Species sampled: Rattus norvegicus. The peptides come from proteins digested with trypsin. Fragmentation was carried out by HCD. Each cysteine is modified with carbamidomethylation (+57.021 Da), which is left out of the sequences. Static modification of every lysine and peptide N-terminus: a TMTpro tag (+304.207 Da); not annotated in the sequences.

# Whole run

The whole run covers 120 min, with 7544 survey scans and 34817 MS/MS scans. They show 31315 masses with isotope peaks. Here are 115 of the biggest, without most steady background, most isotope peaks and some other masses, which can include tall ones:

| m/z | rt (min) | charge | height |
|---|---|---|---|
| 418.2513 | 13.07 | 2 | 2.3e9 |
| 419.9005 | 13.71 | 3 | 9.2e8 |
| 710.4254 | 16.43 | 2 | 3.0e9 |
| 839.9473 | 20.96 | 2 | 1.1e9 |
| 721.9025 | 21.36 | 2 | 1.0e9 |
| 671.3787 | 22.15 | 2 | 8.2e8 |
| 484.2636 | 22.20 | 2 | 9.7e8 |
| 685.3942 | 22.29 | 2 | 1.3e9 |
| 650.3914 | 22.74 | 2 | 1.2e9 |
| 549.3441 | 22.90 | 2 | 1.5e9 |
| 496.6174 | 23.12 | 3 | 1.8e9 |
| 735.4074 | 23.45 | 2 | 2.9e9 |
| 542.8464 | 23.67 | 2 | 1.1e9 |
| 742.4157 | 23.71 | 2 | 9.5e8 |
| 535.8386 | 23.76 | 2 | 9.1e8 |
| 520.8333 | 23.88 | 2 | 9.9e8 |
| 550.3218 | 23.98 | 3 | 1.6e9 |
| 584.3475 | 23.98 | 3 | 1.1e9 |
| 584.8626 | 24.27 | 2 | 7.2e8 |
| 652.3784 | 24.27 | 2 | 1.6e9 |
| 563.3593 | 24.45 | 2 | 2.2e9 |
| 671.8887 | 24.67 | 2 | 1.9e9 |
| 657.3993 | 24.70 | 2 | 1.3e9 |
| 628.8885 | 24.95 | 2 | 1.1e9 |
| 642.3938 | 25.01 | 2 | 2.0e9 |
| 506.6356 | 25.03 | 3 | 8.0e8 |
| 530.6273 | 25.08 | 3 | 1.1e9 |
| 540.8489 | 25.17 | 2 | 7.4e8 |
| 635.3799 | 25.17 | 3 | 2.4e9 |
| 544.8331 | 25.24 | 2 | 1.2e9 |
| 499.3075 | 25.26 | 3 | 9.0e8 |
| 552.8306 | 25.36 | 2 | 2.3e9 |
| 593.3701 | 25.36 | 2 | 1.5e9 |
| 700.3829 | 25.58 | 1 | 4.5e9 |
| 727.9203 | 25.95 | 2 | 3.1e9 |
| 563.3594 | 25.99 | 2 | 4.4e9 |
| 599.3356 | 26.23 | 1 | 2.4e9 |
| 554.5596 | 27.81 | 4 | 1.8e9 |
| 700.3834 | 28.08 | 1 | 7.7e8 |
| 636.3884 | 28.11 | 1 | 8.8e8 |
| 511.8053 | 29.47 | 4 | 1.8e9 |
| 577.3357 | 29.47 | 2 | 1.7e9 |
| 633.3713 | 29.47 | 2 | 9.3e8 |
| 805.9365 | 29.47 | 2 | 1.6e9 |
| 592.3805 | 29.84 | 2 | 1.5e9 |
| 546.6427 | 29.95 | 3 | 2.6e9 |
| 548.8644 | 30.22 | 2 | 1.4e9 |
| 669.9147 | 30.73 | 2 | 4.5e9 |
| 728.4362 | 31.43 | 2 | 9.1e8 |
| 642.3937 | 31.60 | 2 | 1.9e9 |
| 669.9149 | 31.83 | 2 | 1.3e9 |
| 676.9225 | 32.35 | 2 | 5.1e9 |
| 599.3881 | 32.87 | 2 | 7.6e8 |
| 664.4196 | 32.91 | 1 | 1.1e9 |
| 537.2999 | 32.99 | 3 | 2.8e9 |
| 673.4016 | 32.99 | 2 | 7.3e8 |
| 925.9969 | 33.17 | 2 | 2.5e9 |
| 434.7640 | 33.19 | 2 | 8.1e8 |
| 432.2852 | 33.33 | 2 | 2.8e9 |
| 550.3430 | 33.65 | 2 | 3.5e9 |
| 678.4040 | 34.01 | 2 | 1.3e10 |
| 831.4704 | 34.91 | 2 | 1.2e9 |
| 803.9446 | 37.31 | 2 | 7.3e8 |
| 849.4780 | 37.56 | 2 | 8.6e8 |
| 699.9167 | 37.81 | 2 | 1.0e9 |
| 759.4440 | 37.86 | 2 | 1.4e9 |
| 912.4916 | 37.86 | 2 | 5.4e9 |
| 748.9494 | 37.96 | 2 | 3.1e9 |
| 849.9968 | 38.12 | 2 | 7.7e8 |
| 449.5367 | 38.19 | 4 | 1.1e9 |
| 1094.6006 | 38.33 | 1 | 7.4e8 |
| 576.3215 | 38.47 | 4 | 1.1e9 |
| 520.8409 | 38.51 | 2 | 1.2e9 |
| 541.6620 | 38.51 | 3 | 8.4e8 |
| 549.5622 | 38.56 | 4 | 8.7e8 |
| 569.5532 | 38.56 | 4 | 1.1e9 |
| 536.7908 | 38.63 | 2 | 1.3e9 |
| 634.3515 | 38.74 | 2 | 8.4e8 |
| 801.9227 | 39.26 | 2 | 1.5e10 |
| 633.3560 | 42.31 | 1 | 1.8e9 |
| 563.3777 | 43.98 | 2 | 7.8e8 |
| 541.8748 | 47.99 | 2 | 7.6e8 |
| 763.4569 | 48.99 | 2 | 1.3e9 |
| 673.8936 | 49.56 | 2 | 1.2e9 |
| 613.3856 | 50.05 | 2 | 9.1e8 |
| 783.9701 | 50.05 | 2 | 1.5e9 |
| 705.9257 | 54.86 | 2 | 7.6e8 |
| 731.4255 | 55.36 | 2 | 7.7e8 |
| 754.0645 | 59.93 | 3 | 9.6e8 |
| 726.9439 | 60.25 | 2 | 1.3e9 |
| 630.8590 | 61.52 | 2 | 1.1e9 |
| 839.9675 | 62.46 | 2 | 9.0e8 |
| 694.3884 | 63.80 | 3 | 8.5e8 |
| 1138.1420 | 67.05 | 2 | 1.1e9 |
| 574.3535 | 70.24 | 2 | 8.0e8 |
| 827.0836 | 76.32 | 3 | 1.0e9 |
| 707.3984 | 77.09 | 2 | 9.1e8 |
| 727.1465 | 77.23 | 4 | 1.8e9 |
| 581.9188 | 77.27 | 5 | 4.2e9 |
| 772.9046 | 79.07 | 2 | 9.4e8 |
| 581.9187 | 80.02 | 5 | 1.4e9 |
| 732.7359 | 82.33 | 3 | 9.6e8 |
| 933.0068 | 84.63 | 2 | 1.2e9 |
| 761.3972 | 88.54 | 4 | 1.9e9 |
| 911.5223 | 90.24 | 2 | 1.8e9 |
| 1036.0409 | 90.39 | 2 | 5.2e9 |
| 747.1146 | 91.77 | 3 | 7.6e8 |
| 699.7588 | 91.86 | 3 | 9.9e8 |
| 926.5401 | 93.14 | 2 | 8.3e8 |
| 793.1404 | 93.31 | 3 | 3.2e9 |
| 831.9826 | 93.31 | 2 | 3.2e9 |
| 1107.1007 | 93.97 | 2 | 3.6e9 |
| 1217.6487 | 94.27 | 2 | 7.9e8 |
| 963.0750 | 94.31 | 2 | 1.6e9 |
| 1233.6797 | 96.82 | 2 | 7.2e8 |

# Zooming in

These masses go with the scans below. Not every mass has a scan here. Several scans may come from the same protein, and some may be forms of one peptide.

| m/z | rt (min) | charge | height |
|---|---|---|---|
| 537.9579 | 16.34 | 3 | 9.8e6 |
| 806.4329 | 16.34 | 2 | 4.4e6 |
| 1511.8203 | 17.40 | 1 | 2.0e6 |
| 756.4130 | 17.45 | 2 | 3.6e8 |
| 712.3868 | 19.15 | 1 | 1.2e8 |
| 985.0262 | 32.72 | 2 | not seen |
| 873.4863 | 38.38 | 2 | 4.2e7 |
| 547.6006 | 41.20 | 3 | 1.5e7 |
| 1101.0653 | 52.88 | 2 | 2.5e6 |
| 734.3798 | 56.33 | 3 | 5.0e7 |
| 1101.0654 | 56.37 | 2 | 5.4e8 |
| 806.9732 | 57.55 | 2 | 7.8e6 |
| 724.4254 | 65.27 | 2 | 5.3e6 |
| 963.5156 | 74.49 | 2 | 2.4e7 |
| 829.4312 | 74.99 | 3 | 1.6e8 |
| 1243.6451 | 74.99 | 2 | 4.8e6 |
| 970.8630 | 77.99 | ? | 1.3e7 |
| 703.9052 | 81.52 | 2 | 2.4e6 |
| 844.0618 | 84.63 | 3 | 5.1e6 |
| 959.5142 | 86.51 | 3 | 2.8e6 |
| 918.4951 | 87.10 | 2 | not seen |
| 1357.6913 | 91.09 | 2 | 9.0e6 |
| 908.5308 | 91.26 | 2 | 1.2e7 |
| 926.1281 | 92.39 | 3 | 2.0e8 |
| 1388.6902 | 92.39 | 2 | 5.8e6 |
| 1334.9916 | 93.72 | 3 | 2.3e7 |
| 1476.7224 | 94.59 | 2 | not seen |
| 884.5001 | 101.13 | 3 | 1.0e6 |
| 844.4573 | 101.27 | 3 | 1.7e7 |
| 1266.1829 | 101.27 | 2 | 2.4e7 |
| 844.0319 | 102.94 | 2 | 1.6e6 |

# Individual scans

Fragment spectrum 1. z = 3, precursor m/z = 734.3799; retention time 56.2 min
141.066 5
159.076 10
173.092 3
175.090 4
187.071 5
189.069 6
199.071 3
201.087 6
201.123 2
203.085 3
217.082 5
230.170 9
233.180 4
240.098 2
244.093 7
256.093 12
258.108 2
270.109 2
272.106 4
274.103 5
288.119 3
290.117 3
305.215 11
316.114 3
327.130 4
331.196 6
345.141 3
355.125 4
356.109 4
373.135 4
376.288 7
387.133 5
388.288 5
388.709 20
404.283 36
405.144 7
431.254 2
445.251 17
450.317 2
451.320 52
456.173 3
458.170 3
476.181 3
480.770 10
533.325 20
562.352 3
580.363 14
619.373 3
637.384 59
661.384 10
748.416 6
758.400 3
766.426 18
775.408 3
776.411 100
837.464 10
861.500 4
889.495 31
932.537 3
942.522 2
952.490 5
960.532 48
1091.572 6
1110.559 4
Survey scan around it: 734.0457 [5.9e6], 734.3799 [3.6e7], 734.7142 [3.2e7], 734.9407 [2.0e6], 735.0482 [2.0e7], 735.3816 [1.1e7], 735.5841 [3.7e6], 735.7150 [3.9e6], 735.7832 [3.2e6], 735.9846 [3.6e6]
What each peak is: 451.320 = y1, 580.363 = y2, 637.384 = y3, 766.426 = y4, 837.464 = y5, 952.490 = y6, 1110.559 = y8, 404.283 = b1, 533.325 = b2, 661.384 = b3, 776.411 = b4, 889.495 = b5, 960.532 = b6, 1091.572 = b7, 562.352 = y2-H2O, 619.373 = y3-H2O, 748.416 = y4-H2O, 758.400 = b4-H2O, 942.522 = b6-H2O, 376.288 = a1, 861.500 = a5, 932.537 = a6, 141.066 = int(GT-H2O), 159.076 = int(GT), 173.092 = int(AE-CO), 175.090 = int(AM-CO), 187.071 = int(DA), 189.069 = int(MG), 199.071 = int(TD-H2O), 201.087 = int(AE), 203.085 = int(AM), 217.082 = int(TD), 240.098 = int(EQ-H2O), 244.093 = int(QD), 256.093 = int(GTD-H2O), 258.108 = int(EQ), 270.109 = int(TDA-H2O), 272.106 = int(MGT-H2O), 274.103 = int(GTD), 288.119 = int(TDA), 290.117 = int(MGT), 316.114 = int(DAE), 345.141 = int(GTDA), 355.125 = int(EQD-H2O), 373.135 = int(EQD), 405.144 = int(MGTD), 305.215 = tag ion
Possible identities:
* VEQDLAMGTDAEGEK | secure
From: Syntaxin-binding protein 1 (Stxbp1, P61765)

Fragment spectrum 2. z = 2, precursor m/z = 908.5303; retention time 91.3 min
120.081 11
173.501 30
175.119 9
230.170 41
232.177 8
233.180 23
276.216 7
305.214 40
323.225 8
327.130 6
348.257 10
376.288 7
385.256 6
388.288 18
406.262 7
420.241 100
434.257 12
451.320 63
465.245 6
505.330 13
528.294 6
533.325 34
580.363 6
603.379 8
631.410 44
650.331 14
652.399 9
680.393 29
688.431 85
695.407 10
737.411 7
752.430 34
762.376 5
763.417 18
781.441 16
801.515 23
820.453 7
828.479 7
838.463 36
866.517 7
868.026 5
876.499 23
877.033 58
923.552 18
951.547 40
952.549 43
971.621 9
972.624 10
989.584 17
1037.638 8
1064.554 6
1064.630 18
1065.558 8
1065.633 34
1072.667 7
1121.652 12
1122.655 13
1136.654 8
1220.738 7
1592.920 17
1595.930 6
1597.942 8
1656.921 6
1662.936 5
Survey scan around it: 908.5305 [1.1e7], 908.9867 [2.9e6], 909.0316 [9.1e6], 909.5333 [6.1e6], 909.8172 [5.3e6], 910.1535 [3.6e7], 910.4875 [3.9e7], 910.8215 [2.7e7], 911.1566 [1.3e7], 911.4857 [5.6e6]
What each peak is: 451.320 = y1, 695.407 = y3, 752.430 = y4, 420.241 = b1, 533.325 = b2, 680.393 = b3, 781.441 = b4, 838.463 = b5, 951.547 = b6, 1064.630 = b7, 1121.652 = b8, 631.410 = y3-CH4SO, 688.431 = y4-CH4SO, 801.515 = y5-CH4SO, 971.621 = y7-CH4SO, 1072.667 = y8-CH4SO, 820.453 = b5-H2O, 505.330 = a2, 652.399 = a3, 923.552 = a6, 120.081 = imm(F), 305.214 = tag ion, 952.549 = b6 iso1, 972.624 = y7-CH4SO iso1, 1122.655 = b8 iso1
Possible identities:
* DIFTGLIGPM(ox)K | secure
From: Ceruloplasmin (Cp, P13635)

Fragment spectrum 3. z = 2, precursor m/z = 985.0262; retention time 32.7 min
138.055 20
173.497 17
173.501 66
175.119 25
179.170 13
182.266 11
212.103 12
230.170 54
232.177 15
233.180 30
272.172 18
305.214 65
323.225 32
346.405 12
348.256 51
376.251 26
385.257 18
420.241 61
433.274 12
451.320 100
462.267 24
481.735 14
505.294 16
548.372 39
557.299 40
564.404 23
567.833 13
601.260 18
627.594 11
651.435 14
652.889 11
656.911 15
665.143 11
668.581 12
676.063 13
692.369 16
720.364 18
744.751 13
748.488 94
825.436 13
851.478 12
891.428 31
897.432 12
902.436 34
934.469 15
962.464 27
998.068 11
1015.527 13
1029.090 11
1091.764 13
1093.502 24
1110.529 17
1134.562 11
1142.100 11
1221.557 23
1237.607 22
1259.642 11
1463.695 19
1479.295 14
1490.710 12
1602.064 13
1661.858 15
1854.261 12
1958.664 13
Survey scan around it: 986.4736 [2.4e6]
What each peak is: 451.320 = y1, 564.404 = y2, 651.435 = y3, 748.488 = y4, 420.241 = b1, 557.299 = b2, 720.364 = b3, 891.428 = b5, 962.464 = b6, 481.735 = b6^2+, 1093.502 = b7, 1221.557 = b8, 692.369 = a3, 934.469 = a6, 305.214 = tag ion
Possible identities:
* DHYGNAMQPSIK | secure
From: Phytanoyl-CoA hydroxylase-interacting protein-like (Phyhipl, Q6AYN4)

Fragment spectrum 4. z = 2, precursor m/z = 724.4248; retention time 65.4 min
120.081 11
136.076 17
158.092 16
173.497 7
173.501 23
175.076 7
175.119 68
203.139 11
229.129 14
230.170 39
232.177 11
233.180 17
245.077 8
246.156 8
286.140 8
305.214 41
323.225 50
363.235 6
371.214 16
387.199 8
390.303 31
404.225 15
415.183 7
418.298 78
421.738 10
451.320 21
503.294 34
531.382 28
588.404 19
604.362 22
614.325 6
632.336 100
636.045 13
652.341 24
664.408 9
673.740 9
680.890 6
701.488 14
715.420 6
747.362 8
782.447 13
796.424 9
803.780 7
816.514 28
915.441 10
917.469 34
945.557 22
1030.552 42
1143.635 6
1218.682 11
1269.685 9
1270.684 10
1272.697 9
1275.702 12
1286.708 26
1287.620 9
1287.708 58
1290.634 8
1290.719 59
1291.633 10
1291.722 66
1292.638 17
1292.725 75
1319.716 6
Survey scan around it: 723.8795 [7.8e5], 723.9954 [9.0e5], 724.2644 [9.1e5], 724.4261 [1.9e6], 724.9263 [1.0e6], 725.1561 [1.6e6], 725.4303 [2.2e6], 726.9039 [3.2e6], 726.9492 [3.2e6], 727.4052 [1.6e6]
What each peak is: 175.119 = y1, 246.156 = y2, 404.225 = y4, 503.294 = y5, 632.336 = y6, 747.362 = y7, 917.469 = y9, 1030.552 = y10, 418.298 = b1, 531.382 = b2, 588.404 = b3, 701.488 = b4, 816.514 = b5, 945.557 = b6, 158.092 = y1-NH3, 229.129 = y2-NH3, 387.199 = y4-NH3, 614.325 = y6-H2O, 390.303 = a1, 715.420 = parent-H2O^2+, 245.077 = int(DE), 286.140 = int(GID), 415.183 = int(GIDE), 305.214 = tag ion
Possible identities:
* LIGIDEVSAAR | secure
From: Disabled homolog 1 (Dab1, Q8CJH2)

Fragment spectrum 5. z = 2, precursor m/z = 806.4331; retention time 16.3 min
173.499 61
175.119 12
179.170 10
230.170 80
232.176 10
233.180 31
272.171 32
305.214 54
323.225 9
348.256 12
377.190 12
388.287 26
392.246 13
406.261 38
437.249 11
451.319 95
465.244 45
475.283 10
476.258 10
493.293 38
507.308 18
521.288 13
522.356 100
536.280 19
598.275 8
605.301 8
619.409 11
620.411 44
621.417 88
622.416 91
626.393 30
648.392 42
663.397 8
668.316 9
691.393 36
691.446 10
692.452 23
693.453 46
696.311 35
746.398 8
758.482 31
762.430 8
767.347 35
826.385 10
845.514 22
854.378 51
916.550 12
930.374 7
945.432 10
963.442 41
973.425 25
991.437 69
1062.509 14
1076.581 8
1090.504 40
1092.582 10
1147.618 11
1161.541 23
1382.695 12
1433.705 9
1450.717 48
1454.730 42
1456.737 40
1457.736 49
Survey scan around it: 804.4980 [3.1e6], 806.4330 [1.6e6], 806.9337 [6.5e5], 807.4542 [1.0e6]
What each peak is: 451.319 = y1, 522.356 = y2, 758.482 = y4, 845.514 = y5, 916.550 = y6, 1076.581 = y7, 1147.618 = y8, 465.244 = b1, 536.280 = b2, 696.311 = b3, 767.347 = b4, 854.378 = b5, 991.437 = b6, 1090.504 = b7, 1161.541 = b8, 973.425 = b6-H2O, 437.249 = a1, 668.316 = a3, 826.385 = a5, 963.442 = a6, 1062.509 = a7, 305.214 = tag ion
Possible identities:
* CACASHVAK | secure
From: Drebrin (Dbn1, Q07266)

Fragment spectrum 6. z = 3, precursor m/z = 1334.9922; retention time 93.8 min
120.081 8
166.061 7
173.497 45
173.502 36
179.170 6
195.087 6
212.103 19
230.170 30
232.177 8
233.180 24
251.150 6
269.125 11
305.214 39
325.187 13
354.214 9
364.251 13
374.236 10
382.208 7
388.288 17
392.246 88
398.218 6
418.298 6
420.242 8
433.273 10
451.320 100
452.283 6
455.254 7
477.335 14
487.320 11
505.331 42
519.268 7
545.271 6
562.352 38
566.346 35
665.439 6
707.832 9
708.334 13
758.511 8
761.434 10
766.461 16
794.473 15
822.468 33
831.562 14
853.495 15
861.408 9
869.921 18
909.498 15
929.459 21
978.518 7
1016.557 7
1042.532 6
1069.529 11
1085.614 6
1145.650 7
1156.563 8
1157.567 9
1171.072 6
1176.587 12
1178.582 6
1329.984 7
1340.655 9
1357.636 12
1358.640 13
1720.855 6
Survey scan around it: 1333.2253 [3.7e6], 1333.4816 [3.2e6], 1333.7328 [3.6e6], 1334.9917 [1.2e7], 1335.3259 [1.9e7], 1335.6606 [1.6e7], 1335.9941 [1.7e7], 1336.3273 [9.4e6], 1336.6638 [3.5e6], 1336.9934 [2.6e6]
What each peak is: 451.320 = y1, 566.346 = y2, 766.461 = y4, 853.495 = y5, 1016.557 = y6, 1176.587 = y7, 1720.855 = y12, 929.459 = y13^2+, 392.246 = b1, 505.331 = b2, 562.352 = b3, 822.468 = b5, 909.498 = b6, 1069.529 = b7, 1156.563 = b8, 1357.636 = b10, 487.320 = b2-H2O, 364.251 = a1, 477.335 = a2, 794.473 = a5, 195.087 = int(HG), 212.103 = int(PN), 251.150 = int(IH), 269.125 = int(NGP), 325.187 = int(PNL), 382.208 = int(GPNL), 398.218 = int(FIH), 120.081 = imm(F), 305.214 = tag ion, 1157.567 = b8 iso1, 1358.640 = b10 iso1
Possible identities:
* SLGPYSCSSNGPNLFFIHGPNLYCYSSIDK | secure
From: Hemopexin (Hpx, P20059)

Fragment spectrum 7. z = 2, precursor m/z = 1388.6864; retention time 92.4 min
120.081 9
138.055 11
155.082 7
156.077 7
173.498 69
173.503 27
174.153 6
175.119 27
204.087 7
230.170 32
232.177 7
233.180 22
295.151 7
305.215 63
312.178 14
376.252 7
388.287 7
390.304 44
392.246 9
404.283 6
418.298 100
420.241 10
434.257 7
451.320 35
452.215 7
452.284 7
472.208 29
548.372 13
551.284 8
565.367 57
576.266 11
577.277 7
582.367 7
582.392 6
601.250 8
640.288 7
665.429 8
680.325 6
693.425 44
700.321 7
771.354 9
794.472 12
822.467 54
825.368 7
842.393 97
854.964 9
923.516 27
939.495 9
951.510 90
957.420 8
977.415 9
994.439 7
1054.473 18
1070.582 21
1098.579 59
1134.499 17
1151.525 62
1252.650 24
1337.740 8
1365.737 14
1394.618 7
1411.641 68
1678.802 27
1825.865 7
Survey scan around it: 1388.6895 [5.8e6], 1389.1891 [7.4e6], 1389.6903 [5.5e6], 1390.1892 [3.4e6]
What each peak is: 175.119 = y1, 312.178 = y2, 472.208 = y3, 601.250 = y4, 700.321 = y5, 771.354 = y6, 842.393 = y7, 957.420 = y8, 1054.473 = y9, 1151.525 = y10, 576.266 = y10^2+, 1411.641 = y12, 1678.802 = y15, 1825.865 = y16, 418.298 = b1, 565.367 = b2, 693.425 = b3, 822.467 = b4, 951.510 = b5, 1098.579 = b6, 1252.650 = b8, 1365.737 = b9, 295.151 = y2-NH3, 825.368 = y7-NH3, 1134.499 = y10-NH3, 1394.618 = y12-NH3, 390.304 = a1, 665.429 = a3, 794.472 = a4, 923.516 = a5, 1070.582 = a6, 1337.740 = a9, 155.082 = int(PG), 452.215 = int(PPDAA), 551.284 = int(PPDAAV), 120.081 = imm(F), 305.215 = tag ion
Possible identities:
* LFQEEFPGIPYPPDAAVECHR | secure
From: Hemopexin (Hpx, P20059)

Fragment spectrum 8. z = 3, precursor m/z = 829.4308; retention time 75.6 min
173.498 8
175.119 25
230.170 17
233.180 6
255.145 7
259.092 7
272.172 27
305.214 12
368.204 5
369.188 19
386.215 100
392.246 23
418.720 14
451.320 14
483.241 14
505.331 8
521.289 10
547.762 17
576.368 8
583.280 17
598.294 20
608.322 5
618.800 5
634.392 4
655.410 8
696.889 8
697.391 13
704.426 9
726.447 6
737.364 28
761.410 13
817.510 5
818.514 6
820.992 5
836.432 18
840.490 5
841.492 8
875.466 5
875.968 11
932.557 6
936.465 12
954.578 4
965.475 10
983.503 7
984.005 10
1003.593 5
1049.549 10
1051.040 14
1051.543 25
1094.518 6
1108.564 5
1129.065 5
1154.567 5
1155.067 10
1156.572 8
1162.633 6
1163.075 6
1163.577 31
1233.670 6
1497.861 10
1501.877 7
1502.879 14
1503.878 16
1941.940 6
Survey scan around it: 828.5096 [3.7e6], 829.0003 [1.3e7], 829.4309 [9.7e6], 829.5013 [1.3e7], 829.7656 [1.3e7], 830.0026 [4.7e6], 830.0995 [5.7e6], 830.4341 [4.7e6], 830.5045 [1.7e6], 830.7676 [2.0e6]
What each peak is: 175.119 = y1, 272.172 = y2, 386.215 = y3, 598.294 = y5, 696.889 = y13^2+, 761.410 = y14^2+, 875.466 = y16^2+, 983.503 = y18^2+, 392.246 = b1, 521.289 = b2, 608.322 = b3, 737.364 = b4, 836.432 = b5, 965.475 = b6, 1094.518 = b7, 1051.040 = b17^2+, 255.145 = y2-NH3, 368.204 = y3-H2O, 369.188 = y3-NH3, 936.465 = y8-NH3, 1049.549 = y9-NH3, 1162.633 = y10-NH3, 1233.670 = y11-NH3, 259.092 = int(EE), 305.214 = tag ion, 875.968 = y16^2+ iso1, 984.005 = y18^2+ iso1, 1051.543 = b17^2+ iso1
Possible identities:
* SESEVEEAAAIIAQRPDNPR | secure
From: Drebrin (Dbn1, Q07266)

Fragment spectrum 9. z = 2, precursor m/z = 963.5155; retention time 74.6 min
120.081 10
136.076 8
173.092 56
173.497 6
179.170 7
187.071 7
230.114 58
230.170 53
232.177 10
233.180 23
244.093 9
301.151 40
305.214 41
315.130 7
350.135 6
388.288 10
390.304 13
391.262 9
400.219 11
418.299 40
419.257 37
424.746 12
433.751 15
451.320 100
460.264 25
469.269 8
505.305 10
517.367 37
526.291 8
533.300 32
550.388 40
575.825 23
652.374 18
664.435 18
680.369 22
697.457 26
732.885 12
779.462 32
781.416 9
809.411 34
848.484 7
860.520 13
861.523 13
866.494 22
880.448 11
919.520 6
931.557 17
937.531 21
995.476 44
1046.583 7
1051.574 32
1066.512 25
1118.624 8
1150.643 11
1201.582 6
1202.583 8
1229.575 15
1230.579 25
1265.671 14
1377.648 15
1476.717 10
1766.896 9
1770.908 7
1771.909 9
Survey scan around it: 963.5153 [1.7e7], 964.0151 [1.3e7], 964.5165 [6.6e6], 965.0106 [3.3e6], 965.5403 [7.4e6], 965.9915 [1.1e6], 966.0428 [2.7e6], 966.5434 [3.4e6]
What each peak is: 451.320 = y1, 550.388 = y2, 697.457 = y3, 860.520 = y4, 931.557 = y5, 1046.583 = y6, 419.257 = b1, 533.300 = b2, 680.369 = b3, 809.411 = b4, 880.448 = b5, 995.476 = b6, 1066.512 = b7, 1229.575 = b8, 391.262 = a1, 505.305 = a2, 652.374 = a3, 781.416 = a4, 1201.582 = a8, 350.135 = int(DAY), 120.081 = imm(F), 136.076 = imm(Y), 305.214 = tag ion, 861.523 = y4 iso1, 1202.583 = a8 iso1
Possible identities:
* NNFEADAYFVK | secure
From: T-cell immunomodulatory protein (Itfg1, Q8R4E1)

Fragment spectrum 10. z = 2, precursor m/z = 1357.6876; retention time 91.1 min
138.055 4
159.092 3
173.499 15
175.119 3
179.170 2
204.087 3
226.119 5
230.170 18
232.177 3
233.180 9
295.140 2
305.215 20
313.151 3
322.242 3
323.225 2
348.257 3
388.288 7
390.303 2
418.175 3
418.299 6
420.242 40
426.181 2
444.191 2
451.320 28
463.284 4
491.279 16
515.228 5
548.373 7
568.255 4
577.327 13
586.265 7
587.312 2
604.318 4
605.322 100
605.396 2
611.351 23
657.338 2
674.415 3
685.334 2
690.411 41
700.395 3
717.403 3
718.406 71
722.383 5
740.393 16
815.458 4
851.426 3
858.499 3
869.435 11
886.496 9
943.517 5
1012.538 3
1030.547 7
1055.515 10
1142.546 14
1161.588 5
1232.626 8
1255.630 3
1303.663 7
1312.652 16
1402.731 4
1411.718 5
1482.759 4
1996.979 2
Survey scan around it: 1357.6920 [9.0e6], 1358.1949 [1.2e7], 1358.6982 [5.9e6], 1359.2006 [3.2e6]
What each peak is: 451.320 = y1, 611.351 = y2, 740.393 = y3, 869.435 = y4, 1055.515 = y5, 1142.546 = y6, 1255.630 = y7, 1312.652 = y8, 1411.718 = y9, 1482.759 = y10, 1996.979 = y16, 420.242 = b1, 491.279 = b2, 605.322 = b3, 718.406 = b4, 815.458 = b5, 886.496 = b6, 943.517 = b7, 1030.547 = b8, 1161.588 = b9, 1232.626 = b10, 1303.663 = b11, 1402.731 = b12, 722.383 = y3-H2O, 851.426 = y4-H2O, 587.312 = b3-H2O, 700.395 = b4-H2O, 1012.538 = b8-H2O, 463.284 = a2, 577.327 = a3, 690.411 = a4, 858.499 = a6, 226.119 = int(PAG), 313.151 = int(PAGS), 444.191 = int(PAGSM), 515.228 = int(PAGSMA), 159.092 = imm(W), 305.215 = tag ion
Possible identities:
* DANLPAGSMAAVGLSWEECK | secure
From: Fatty acid synthase (Fasn, P12785)

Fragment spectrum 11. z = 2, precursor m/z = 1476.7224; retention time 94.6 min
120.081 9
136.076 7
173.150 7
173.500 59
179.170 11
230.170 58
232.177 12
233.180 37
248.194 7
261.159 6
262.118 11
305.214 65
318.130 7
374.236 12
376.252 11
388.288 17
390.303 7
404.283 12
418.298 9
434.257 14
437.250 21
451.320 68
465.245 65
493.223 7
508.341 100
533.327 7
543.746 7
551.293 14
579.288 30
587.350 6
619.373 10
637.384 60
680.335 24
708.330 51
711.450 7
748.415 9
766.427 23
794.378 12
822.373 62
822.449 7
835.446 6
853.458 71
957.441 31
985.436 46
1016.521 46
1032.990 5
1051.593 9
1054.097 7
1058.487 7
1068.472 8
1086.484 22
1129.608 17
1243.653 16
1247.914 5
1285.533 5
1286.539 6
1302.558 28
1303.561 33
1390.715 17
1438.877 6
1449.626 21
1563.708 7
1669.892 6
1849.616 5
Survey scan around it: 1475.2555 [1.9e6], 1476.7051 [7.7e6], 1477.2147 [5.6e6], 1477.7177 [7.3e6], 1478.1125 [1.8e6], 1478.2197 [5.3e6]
What each peak is: 451.320 = y1, 508.341 = y2, 637.384 = y3, 766.427 = y4, 853.458 = y5, 1016.521 = y6, 1129.608 = y7, 1243.653 = y8, 1390.715 = y9, 465.245 = b1, 579.288 = b2, 708.330 = b3, 822.373 = b4, 985.436 = b5, 1086.484 = b6, 1302.558 = b8, 1449.626 = b9, 619.373 = y3-H2O, 748.415 = y4-H2O, 835.446 = y5-H2O, 1068.472 = b6-H2O, 1285.533 = b8-NH3, 437.250 = a1, 551.293 = a2, 680.335 = a3, 794.378 = a4, 957.441 = a5, 1058.487 = a6, 261.159 = int(FI), 262.118 = int(FN), 318.130 = int(TTD), 120.081 = imm(F), 136.076 = imm(Y), 305.214 = tag ion, 1286.539 = b8-NH3 iso1, 1303.561 = b8 iso1
Possible identities:
* CNENYTTDFIFNLYSEEGK | probable
From: ATP-dependent 6-phosphofructokinase, muscle type (Pfkm, P47858)

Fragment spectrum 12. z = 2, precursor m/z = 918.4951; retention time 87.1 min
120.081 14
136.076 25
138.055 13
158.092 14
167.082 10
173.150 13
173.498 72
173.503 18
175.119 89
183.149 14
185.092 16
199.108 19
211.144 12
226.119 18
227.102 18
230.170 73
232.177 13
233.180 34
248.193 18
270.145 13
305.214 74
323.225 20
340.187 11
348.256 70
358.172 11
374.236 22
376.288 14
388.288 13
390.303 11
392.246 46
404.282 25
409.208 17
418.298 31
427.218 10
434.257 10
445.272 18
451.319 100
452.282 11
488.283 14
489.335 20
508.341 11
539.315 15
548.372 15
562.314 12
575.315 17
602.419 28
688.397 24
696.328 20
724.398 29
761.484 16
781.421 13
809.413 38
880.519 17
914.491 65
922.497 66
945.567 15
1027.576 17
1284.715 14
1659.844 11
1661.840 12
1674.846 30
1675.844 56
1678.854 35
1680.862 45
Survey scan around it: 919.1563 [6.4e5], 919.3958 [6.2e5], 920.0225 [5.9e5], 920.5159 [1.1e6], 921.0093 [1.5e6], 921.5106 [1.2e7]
What each peak is: 175.119 = y1, 488.283 = y4, 575.315 = y5, 688.397 = y6, 914.491 = y8, 1027.576 = y9, 1284.715 = y12, 392.246 = b1, 696.328 = b4, 809.413 = b5, 922.497 = b6, 158.092 = y1-NH3, 358.172 = y3-NH3, 781.421 = a5, 340.187 = int(LPE), 427.218 = int(PELS), 305.214 = tag ion
Possible identities:
* SCGSLLPELSLAER | secure
From: Leucine-rich PPR motif-containing protein, mitochondrial (Lrpprc, Q5SGE0)

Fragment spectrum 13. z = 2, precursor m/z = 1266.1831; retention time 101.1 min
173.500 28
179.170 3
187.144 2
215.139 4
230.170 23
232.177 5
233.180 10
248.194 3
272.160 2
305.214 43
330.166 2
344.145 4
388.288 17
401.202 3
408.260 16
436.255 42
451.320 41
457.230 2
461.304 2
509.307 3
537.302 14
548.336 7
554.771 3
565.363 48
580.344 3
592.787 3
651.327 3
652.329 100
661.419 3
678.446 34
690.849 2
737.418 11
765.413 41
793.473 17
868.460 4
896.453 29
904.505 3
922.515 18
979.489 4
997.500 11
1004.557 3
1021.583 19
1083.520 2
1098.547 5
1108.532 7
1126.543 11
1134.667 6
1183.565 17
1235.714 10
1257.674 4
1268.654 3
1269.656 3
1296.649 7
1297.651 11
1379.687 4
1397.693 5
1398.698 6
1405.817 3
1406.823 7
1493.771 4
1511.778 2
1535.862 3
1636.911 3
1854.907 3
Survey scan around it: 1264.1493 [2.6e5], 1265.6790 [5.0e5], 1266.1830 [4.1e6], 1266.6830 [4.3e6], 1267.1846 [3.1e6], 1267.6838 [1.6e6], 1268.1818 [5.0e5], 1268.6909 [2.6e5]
What each peak is: 451.320 = y1, 565.363 = y2, 678.446 = y3, 793.473 = y4, 922.515 = y5, 1021.583 = y6, 1134.667 = y7, 1235.714 = y8, 1405.817 = y10, 436.255 = b1, 537.302 = b2, 652.329 = b3, 765.413 = b4, 896.453 = b5, 997.500 = b6, 1126.543 = b7, 1183.565 = b8, 1296.649 = b9, 1397.693 = b10, 548.336 = y2-NH3, 661.419 = y3-NH3, 904.505 = y5-H2O, 1004.557 = y6-NH3, 979.489 = b6-H2O, 1108.532 = b7-H2O, 1379.687 = b10-H2O, 408.260 = a1, 509.307 = a2, 737.418 = a4, 868.460 = a5, 1098.547 = a7, 1268.654 = a9, 1257.674 = parent-NH3^2+, 187.144 = int(IT-CO), 215.139 = int(IT), 272.160 = int(GIT), 330.166 = int(TDI), 344.145 = int(VED), 401.202 = int(TEGI), 457.230 = int(IVED), 305.214 = tag ion, 1269.656 = a9 iso1, 1398.698 = b10 iso1
Possible identities:
* MTDIMTEGITIVEDINK | secure
From: Syntaxin-binding protein 1 (Stxbp1, P61765)

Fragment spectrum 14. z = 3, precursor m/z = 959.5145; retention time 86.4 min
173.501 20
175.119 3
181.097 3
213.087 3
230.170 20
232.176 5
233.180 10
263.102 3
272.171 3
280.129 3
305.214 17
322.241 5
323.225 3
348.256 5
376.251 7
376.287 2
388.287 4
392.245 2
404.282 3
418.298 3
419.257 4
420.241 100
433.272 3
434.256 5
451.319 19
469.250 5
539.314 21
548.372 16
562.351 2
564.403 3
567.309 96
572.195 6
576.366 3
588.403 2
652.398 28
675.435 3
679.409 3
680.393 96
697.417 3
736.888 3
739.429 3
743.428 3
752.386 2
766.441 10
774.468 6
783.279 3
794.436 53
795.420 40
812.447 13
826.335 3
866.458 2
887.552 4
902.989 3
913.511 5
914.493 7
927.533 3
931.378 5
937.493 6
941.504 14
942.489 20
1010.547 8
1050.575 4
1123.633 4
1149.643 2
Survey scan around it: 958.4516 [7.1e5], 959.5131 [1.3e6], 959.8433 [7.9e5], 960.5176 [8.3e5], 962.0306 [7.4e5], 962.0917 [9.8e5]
What each peak is: 451.319 = y1, 548.372 = y2, 434.256 = b1, 680.393 = b3, 795.420 = b4, 866.458 = b5, 937.493 = b6, 1050.575 = b7, 1149.643 = b8, 652.398 = a3, 305.214 = tag ion
Possible identities:
* EVFDAAIVAGIQHSDSQQQPK | probable
From: Ras homolog family member U (Rhou, A0A8I6AMY1)

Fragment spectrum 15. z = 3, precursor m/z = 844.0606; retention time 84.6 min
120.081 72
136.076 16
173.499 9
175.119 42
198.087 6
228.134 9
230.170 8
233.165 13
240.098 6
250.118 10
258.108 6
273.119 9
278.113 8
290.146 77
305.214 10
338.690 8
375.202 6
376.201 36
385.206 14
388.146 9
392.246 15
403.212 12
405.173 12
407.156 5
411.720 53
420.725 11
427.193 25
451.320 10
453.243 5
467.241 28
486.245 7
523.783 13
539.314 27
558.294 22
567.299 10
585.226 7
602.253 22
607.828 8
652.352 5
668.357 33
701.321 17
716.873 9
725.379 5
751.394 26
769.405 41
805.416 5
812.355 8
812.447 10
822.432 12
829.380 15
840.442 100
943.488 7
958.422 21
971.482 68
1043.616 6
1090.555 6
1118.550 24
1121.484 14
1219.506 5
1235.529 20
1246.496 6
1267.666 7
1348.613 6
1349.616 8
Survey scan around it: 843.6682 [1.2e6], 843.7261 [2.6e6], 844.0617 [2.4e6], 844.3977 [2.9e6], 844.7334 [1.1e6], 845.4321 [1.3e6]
What each peak is: 175.119 = y1, 290.146 = y2, 405.173 = y3, 392.246 = b1, 539.314 = b2, 668.357 = b3, 769.405 = b4, 840.442 = b5, 971.482 = b6, 1118.550 = b7, 273.119 = y2-NH3, 388.146 = y3-NH3, 602.253 = y5-CH4SO, 701.321 = y6-CH4SO, 829.380 = y7-CH4SO, 958.422 = y8-CH4SO, 1121.484 = y9-CH4SO, 1235.529 = y10-CH4SO, 1348.613 = y11-CH4SO, 751.394 = b4-H2O, 822.432 = b5-H2O, 812.447 = a5, 943.488 = a6, 1090.555 = a7, 228.134 = int(IN), 240.098 = int(EQ-H2O), 250.118 = int(NY-CO), 258.108 = int(EQ), 278.113 = int(NY), 375.202 = int(FIN), 407.156 = int(NYE), 120.081 = imm(F), 136.076 = imm(Y), 305.214 = tag ion, 1349.616 = y11-CH4SO iso1
Possible identities:
* SFETAMFINYEQVNM(ox)DDR | probable
From: Leucine carboxyl methyltransferase 1 (Lcmt1, Q6P4Z6)

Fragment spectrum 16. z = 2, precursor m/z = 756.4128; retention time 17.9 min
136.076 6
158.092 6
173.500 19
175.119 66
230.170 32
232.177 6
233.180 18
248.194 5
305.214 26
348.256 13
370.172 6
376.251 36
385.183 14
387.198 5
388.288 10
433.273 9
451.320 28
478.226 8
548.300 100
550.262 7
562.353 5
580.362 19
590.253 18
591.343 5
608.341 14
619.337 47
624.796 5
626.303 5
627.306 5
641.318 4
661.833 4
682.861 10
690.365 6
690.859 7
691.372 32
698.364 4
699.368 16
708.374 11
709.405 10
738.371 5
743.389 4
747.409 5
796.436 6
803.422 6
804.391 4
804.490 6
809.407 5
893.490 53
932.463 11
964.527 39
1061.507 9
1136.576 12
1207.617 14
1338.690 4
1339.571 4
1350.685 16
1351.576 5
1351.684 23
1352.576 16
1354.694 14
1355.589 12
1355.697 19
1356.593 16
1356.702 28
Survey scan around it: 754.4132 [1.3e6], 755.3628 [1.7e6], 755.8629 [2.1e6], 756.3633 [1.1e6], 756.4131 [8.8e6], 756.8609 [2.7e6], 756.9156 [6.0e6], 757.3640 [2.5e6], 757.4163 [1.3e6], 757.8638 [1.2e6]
What each peak is: 451.320 = y1, 580.362 = y2, 709.405 = y3, 796.436 = y4, 893.490 = y5, 964.527 = y6, 1136.576 = y8, 376.251 = b1, 433.273 = b2, 548.300 = b3, 619.337 = b4, 803.422 = b6, 932.463 = b7, 1061.507 = b8, 562.353 = y2-H2O, 348.256 = a1, 591.343 = a4, 747.409 = parent-H2O^2+, 305.214 = tag ion
Possible identities:
* AGDAPSEEK | secure
From: Neuromodulin (Gap43, P07936)

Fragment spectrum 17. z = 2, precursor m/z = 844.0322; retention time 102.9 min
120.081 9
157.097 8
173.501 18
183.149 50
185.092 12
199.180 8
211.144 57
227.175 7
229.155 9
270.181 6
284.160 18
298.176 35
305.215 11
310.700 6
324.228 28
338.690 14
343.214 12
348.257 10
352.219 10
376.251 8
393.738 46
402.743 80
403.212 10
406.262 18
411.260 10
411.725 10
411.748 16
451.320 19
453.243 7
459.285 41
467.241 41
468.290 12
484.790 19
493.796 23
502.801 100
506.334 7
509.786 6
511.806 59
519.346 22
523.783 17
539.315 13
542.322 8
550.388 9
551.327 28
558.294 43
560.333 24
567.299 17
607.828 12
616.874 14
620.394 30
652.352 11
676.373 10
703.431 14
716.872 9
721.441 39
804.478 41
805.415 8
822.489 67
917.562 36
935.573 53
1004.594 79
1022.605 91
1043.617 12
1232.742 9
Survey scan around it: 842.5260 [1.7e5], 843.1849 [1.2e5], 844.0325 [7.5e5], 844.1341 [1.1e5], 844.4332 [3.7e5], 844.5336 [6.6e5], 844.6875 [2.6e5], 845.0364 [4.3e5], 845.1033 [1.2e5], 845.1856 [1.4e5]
What each peak is: 229.155 = y2, 406.262 = b1, 519.346 = b2, 620.394 = b3, 721.441 = b4, 822.489 = b5, 935.573 = b6, 1022.605 = b7, 1232.742 = b9, 211.144 = y2-H2O, 324.228 = y3-H2O, 703.431 = b4-H2O, 804.478 = b5-H2O, 917.562 = b6-H2O, 1004.594 = b7-H2O, 298.176 = int(ISP), 411.260 = int(ISPL), 305.215 = tag ion
Possible identities:
* TITTTISPLLLIP | secure
From: Arachidonate 5-lipoxygenase-activating protein (Alox5ap, P20291)

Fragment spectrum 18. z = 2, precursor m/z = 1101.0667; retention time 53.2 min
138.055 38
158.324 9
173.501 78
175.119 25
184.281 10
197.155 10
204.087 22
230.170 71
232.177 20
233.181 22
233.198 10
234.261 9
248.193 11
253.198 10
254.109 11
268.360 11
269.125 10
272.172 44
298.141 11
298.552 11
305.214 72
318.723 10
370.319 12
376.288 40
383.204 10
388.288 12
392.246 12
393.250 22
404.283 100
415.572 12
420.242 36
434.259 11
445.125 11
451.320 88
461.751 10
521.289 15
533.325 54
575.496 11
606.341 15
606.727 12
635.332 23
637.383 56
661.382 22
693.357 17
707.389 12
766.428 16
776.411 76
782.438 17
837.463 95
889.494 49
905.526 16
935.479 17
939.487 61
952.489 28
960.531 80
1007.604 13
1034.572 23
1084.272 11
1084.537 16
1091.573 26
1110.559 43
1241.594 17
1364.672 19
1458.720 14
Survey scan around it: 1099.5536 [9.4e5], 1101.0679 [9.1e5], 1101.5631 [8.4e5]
Same neutral mass as scan 1, at another charge, but 3 min earlier. Recurring here: that scan's b6, b7, y1, y3, y4, y5, y6 and y8.
What each peak is: 451.320 = y1, 637.383 = y3, 766.428 = y4, 837.463 = y5, 952.489 = y6, 1110.559 = y8, 1241.594 = y9, 404.283 = b1, 533.325 = b2, 661.382 = b3, 776.411 = b4, 889.494 = b5, 960.531 = b6, 1091.573 = b7, 1364.672 = b10, 376.288 = a1, 305.214 = tag ion
Possible identities:
* VEQDLAMGTDAEGEK | secure
From: Syntaxin-binding protein 1 (Stxbp1, P61765)

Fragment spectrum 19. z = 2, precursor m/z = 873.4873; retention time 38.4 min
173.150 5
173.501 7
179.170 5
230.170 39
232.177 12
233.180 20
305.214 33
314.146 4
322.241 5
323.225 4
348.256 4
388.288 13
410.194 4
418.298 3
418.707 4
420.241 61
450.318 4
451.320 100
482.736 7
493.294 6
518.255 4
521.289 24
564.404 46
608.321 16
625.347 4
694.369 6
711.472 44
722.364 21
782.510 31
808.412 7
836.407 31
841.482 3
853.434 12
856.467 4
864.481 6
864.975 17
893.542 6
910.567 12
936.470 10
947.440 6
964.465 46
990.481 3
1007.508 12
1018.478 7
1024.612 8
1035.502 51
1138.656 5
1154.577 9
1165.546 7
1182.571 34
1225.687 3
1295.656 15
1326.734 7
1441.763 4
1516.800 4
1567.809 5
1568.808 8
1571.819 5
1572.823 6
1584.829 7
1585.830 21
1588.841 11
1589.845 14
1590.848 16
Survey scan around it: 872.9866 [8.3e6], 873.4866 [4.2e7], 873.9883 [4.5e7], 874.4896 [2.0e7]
What each peak is: 451.320 = y1, 564.404 = y2, 711.472 = y3, 782.510 = y4, 910.567 = y5, 1024.612 = y6, 1138.656 = y7, 1225.687 = y8, 1326.734 = y9, 420.241 = b1, 521.289 = b2, 608.321 = b3, 722.364 = b4, 836.407 = b5, 964.465 = b6, 1035.502 = b7, 1182.571 = b8, 1295.656 = b9, 893.542 = y5-NH3, 947.440 = b6-NH3, 1018.478 = b7-NH3, 1165.546 = b8-NH3, 493.294 = a2, 694.369 = a4, 808.412 = a5, 936.470 = a6, 1007.508 = a7, 1154.577 = a8, 864.481 = parent-H2O^2+, 864.975 = parent-NH3^2+, 314.146 = int(NQA), 305.214 = tag ion
Possible identities:
* DTSNNQAFLK | secure
From: Igh-6 protein (Igh-6, Q569B3)

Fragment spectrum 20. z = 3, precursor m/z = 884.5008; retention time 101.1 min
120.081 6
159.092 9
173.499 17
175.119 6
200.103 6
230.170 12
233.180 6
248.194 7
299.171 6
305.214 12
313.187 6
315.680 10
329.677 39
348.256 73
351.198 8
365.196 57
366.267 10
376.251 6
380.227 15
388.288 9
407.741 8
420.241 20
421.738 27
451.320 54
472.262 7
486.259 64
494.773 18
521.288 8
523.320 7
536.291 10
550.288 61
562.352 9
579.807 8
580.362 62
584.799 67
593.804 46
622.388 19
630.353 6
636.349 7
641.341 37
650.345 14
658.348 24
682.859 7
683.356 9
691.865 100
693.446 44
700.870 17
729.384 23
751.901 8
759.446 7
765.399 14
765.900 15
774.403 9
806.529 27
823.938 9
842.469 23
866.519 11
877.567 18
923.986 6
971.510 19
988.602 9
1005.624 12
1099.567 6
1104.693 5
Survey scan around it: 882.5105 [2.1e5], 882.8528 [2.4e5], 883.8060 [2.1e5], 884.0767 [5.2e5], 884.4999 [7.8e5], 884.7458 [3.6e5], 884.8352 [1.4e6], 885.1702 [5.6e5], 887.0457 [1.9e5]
What each peak is: 451.320 = y1, 580.362 = y2, 693.446 = y3, 806.529 = y4, 877.567 = y5, 1005.624 = y6, 1104.693 = y7, 420.241 = b1, 521.288 = b2, 658.348 = b3, 329.677 = b3^2+, 729.384 = b4, 365.196 = b4^2+, 842.469 = b5, 421.738 = b5^2+, 971.510 = b6, 486.259 = b6^2+, 1099.567 = b7, 550.288 = b7^2+, 593.804 = b8^2+, 650.345 = b9^2+, 700.870 = b10^2+, 774.403 = b11^2+, 823.938 = b12^2+, 562.352 = y2-H2O, 988.602 = y6-NH3, 584.799 = b8-H2O^2+, 641.341 = b9-H2O^2+, 691.865 = b10-H2O^2+, 765.399 = b11-H2O^2+, 630.353 = a3, 200.103 = int(QA), 299.171 = int(VQA), 313.187 = int(QAL), 120.081 = imm(F), 305.214 = tag ion, 765.900 = b11-H2O^2+ iso1
Possible identities:
* DTHALEQSLTFVQALIEK | secure
From: Metabotropic glutamate receptor 4 (Grm4, P31423)

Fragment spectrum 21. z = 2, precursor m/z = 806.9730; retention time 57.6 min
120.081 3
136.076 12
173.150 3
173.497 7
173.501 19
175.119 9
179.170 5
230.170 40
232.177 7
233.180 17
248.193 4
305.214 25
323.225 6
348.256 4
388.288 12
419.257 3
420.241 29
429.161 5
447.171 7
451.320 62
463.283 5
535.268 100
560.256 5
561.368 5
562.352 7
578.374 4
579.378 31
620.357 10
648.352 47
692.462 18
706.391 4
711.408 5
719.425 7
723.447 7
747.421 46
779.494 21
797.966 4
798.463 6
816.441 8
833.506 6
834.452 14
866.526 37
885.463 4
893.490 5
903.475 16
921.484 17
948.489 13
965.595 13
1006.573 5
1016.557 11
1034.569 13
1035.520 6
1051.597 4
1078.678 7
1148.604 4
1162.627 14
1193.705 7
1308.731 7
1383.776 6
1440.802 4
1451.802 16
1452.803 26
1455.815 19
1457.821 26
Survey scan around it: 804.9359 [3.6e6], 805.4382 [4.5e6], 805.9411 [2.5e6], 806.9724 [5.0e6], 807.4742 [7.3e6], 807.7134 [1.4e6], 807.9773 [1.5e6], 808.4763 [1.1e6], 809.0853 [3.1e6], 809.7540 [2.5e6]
What each peak is: 451.320 = y1, 579.378 = y2, 692.462 = y3, 779.494 = y4, 866.526 = y5, 965.595 = y6, 1078.678 = y7, 1193.705 = y8, 420.241 = b1, 535.268 = b2, 648.352 = b3, 747.421 = b4, 834.452 = b5, 921.484 = b6, 1034.569 = b7, 1162.627 = b8, 561.368 = y2-H2O, 562.352 = y2-NH3, 816.441 = b5-H2O, 903.475 = b6-H2O, 1016.557 = b7-H2O, 620.357 = a3, 719.425 = a4, 893.490 = a6, 1006.573 = a7, 797.966 = parent-H2O^2+, 798.463 = parent-NH3^2+, 305.214 = tag ion
Possible identities:
* DDIVSSLQK | secure
From: Protein FAM81A (Fam81a, D4A7T8)

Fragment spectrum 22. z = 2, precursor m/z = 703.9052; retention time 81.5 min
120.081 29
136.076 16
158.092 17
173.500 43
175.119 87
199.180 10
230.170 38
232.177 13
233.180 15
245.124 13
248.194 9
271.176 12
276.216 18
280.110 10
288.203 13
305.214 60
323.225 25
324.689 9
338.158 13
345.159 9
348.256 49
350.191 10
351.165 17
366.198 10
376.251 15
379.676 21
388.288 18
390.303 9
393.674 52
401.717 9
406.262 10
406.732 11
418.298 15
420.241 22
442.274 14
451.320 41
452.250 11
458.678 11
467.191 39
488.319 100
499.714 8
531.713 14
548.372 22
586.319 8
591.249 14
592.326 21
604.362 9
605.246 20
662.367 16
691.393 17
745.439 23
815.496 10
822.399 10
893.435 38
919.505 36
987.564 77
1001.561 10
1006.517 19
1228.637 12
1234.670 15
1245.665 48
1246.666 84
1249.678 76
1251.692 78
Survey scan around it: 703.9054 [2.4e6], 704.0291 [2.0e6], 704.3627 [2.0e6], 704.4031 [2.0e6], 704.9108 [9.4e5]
What each peak is: 175.119 = y1, 288.203 = y2, 745.439 = y6, 987.564 = y8, 420.241 = b1, 662.367 = b3, 822.399 = b4, 893.435 = b5, 1006.517 = b6, 158.092 = y1-NH3, 271.176 = y2-NH3, 345.159 = int(CAL), 305.214 = tag ion
Possible identities:
* DLECALLLR | secure
From: Isoform 2 of Serine/threonine-protein kinase TAO2 (Taok2, Q9JLS3-2) (or a close relative)

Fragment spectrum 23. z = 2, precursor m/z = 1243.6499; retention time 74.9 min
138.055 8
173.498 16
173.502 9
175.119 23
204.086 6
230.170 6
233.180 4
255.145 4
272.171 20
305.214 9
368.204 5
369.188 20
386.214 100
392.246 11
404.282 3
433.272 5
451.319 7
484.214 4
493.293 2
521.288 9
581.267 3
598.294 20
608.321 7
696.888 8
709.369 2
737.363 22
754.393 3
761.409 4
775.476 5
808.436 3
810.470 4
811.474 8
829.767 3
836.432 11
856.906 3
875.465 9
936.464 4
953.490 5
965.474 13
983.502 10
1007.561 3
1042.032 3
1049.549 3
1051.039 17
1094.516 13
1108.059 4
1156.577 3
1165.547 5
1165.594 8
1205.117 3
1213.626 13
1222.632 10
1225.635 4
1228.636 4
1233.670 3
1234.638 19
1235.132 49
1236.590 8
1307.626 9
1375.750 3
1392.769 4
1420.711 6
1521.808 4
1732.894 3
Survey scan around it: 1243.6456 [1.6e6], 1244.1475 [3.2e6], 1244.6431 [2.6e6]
The same neutral mass as scan 8, in a different charge state. Shared peaks include that scan's y1, y2, y3, y5, y13^2+, y14^2+, y16^2+ and y18^2+.
What each peak is: 175.119 = y1, 272.171 = y2, 386.214 = y3, 598.294 = y5, 754.393 = y6, 953.490 = y8, 1392.769 = y13, 696.888 = y13^2+, 1521.808 = y14, 761.409 = y14^2+, 875.465 = y16^2+, 983.502 = y18^2+, 392.246 = b1, 521.288 = b2, 608.321 = b3, 737.363 = b4, 836.432 = b5, 965.474 = b6, 1094.516 = b7, 1165.547 = b8, 1236.590 = b9, 1307.626 = b10, 1420.711 = b11, 1732.894 = b14, 1051.039 = b17^2+, 1108.059 = b18^2+, 1156.577 = b19^2+, 255.145 = y2-NH3, 368.204 = y3-H2O, 369.188 = y3-NH3, 484.214 = y4-NH3, 581.267 = y5-NH3, 936.464 = y8-NH3, 1049.549 = y9-NH3, 1233.670 = y11-NH3, 1375.750 = y13-NH3, 1042.032 = b17-H2O^2+, 493.293 = a2, 709.369 = a4, 808.436 = a5, 1234.638 = parent-H2O^2+, 1235.132 = parent-NH3^2+, 305.214 = tag ion
Possible identities:
* SESEVEEAAAIIAQRPDNPR | probable
From: Drebrin (Dbn1, Q07266)

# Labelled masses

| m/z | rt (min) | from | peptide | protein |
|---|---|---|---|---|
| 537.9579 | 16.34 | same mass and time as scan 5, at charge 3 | CACASHVAK | Dbn1 |
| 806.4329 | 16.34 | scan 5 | CACASHVAK | Dbn1 |
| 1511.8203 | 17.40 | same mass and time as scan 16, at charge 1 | AGDAPSEEK | Gap43 |
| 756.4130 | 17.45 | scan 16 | AGDAPSEEK | Gap43 |
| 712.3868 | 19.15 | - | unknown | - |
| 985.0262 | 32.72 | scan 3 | DHYGNAMQPSIK | Phyhipl |
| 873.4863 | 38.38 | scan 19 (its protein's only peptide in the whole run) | DTSNNQAFLK | Igh-6 (rests on one peptide) |
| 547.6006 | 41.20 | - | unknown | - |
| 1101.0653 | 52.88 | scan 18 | VEQDLAMGTDAEGEK | Stxbp1 |
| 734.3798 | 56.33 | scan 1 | VEQDLAMGTDAEGEK | Stxbp1 |
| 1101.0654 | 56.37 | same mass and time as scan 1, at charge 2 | VEQDLAMGTDAEGEK | Stxbp1 |
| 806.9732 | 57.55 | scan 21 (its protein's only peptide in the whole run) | DDIVSSLQK | Fam81a (rests on one peptide) |
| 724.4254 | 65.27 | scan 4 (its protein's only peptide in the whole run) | LIGIDEVSAAR | Dab1 (rests on one peptide) |
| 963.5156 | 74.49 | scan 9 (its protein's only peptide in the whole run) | NNFEADAYFVK | Itfg1 (rests on one peptide) |
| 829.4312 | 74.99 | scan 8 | SESEVEEAAAIIAQRPDNPR | Dbn1 |
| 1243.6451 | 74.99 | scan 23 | SESEVEEAAAIIAQRPDNPR | Dbn1 |
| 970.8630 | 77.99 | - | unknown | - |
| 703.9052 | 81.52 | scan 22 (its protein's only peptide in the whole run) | DLECALLLR | Taok2 (or a close relative) (rests on one peptide) |
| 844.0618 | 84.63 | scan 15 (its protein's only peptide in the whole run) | SFETAMFINYEQVNM(ox)DDR | Lcmt1 (rests on one peptide) |
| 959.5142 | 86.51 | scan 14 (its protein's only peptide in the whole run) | EVFDAAIVAGIQHSDSQQQPK | Rhou (rests on one peptide) |
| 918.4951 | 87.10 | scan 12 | SCGSLLPELSLAER | Lrpprc |
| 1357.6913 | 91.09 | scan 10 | DANLPAGSMAAVGLSWEECK | Fasn |
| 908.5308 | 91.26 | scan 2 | DIFTGLIGPM(ox)K | Cp |
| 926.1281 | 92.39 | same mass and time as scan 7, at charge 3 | LFQEEFPGIPYPPDAAVECHR | Hpx |
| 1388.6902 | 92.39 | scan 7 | LFQEEFPGIPYPPDAAVECHR | Hpx |
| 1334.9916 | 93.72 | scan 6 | SLGPYSCSSNGPNLFFIHGPNLYCYSSIDK | Hpx |
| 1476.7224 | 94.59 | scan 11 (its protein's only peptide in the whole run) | CNENYTTDFIFNLYSEEGK | Pfkm (rests on one peptide) |
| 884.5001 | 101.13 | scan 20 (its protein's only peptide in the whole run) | DTHALEQSLTFVQALIEK | Grm4 (rests on one peptide) |
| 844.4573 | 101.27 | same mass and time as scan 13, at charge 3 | MTDIMTEGITIVEDINK | Stxbp1 |
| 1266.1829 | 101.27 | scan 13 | MTDIMTEGITIVEDINK | Stxbp1 |
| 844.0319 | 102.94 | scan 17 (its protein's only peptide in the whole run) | TITTTISPLLLIP | Alox5ap (rests on one peptide) |

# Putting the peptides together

- Scans 1, 13 and 18: 2 peptides of Syntaxin-binding protein 1 (Stxbp1, P61765). These scans cover residues 47-63 and 368-382 of its 594 residues.
- Scans 5, 8 and 23: 2 peptides of Drebrin (Dbn1, Q07266). These scans cover residues 96-104 and 272-291 of its 707 residues.
- Scans 6 and 7: 2 peptides of Hemopexin (Hpx, P20059). These scans cover residues 130-150 and 410-439 of its 460 residues.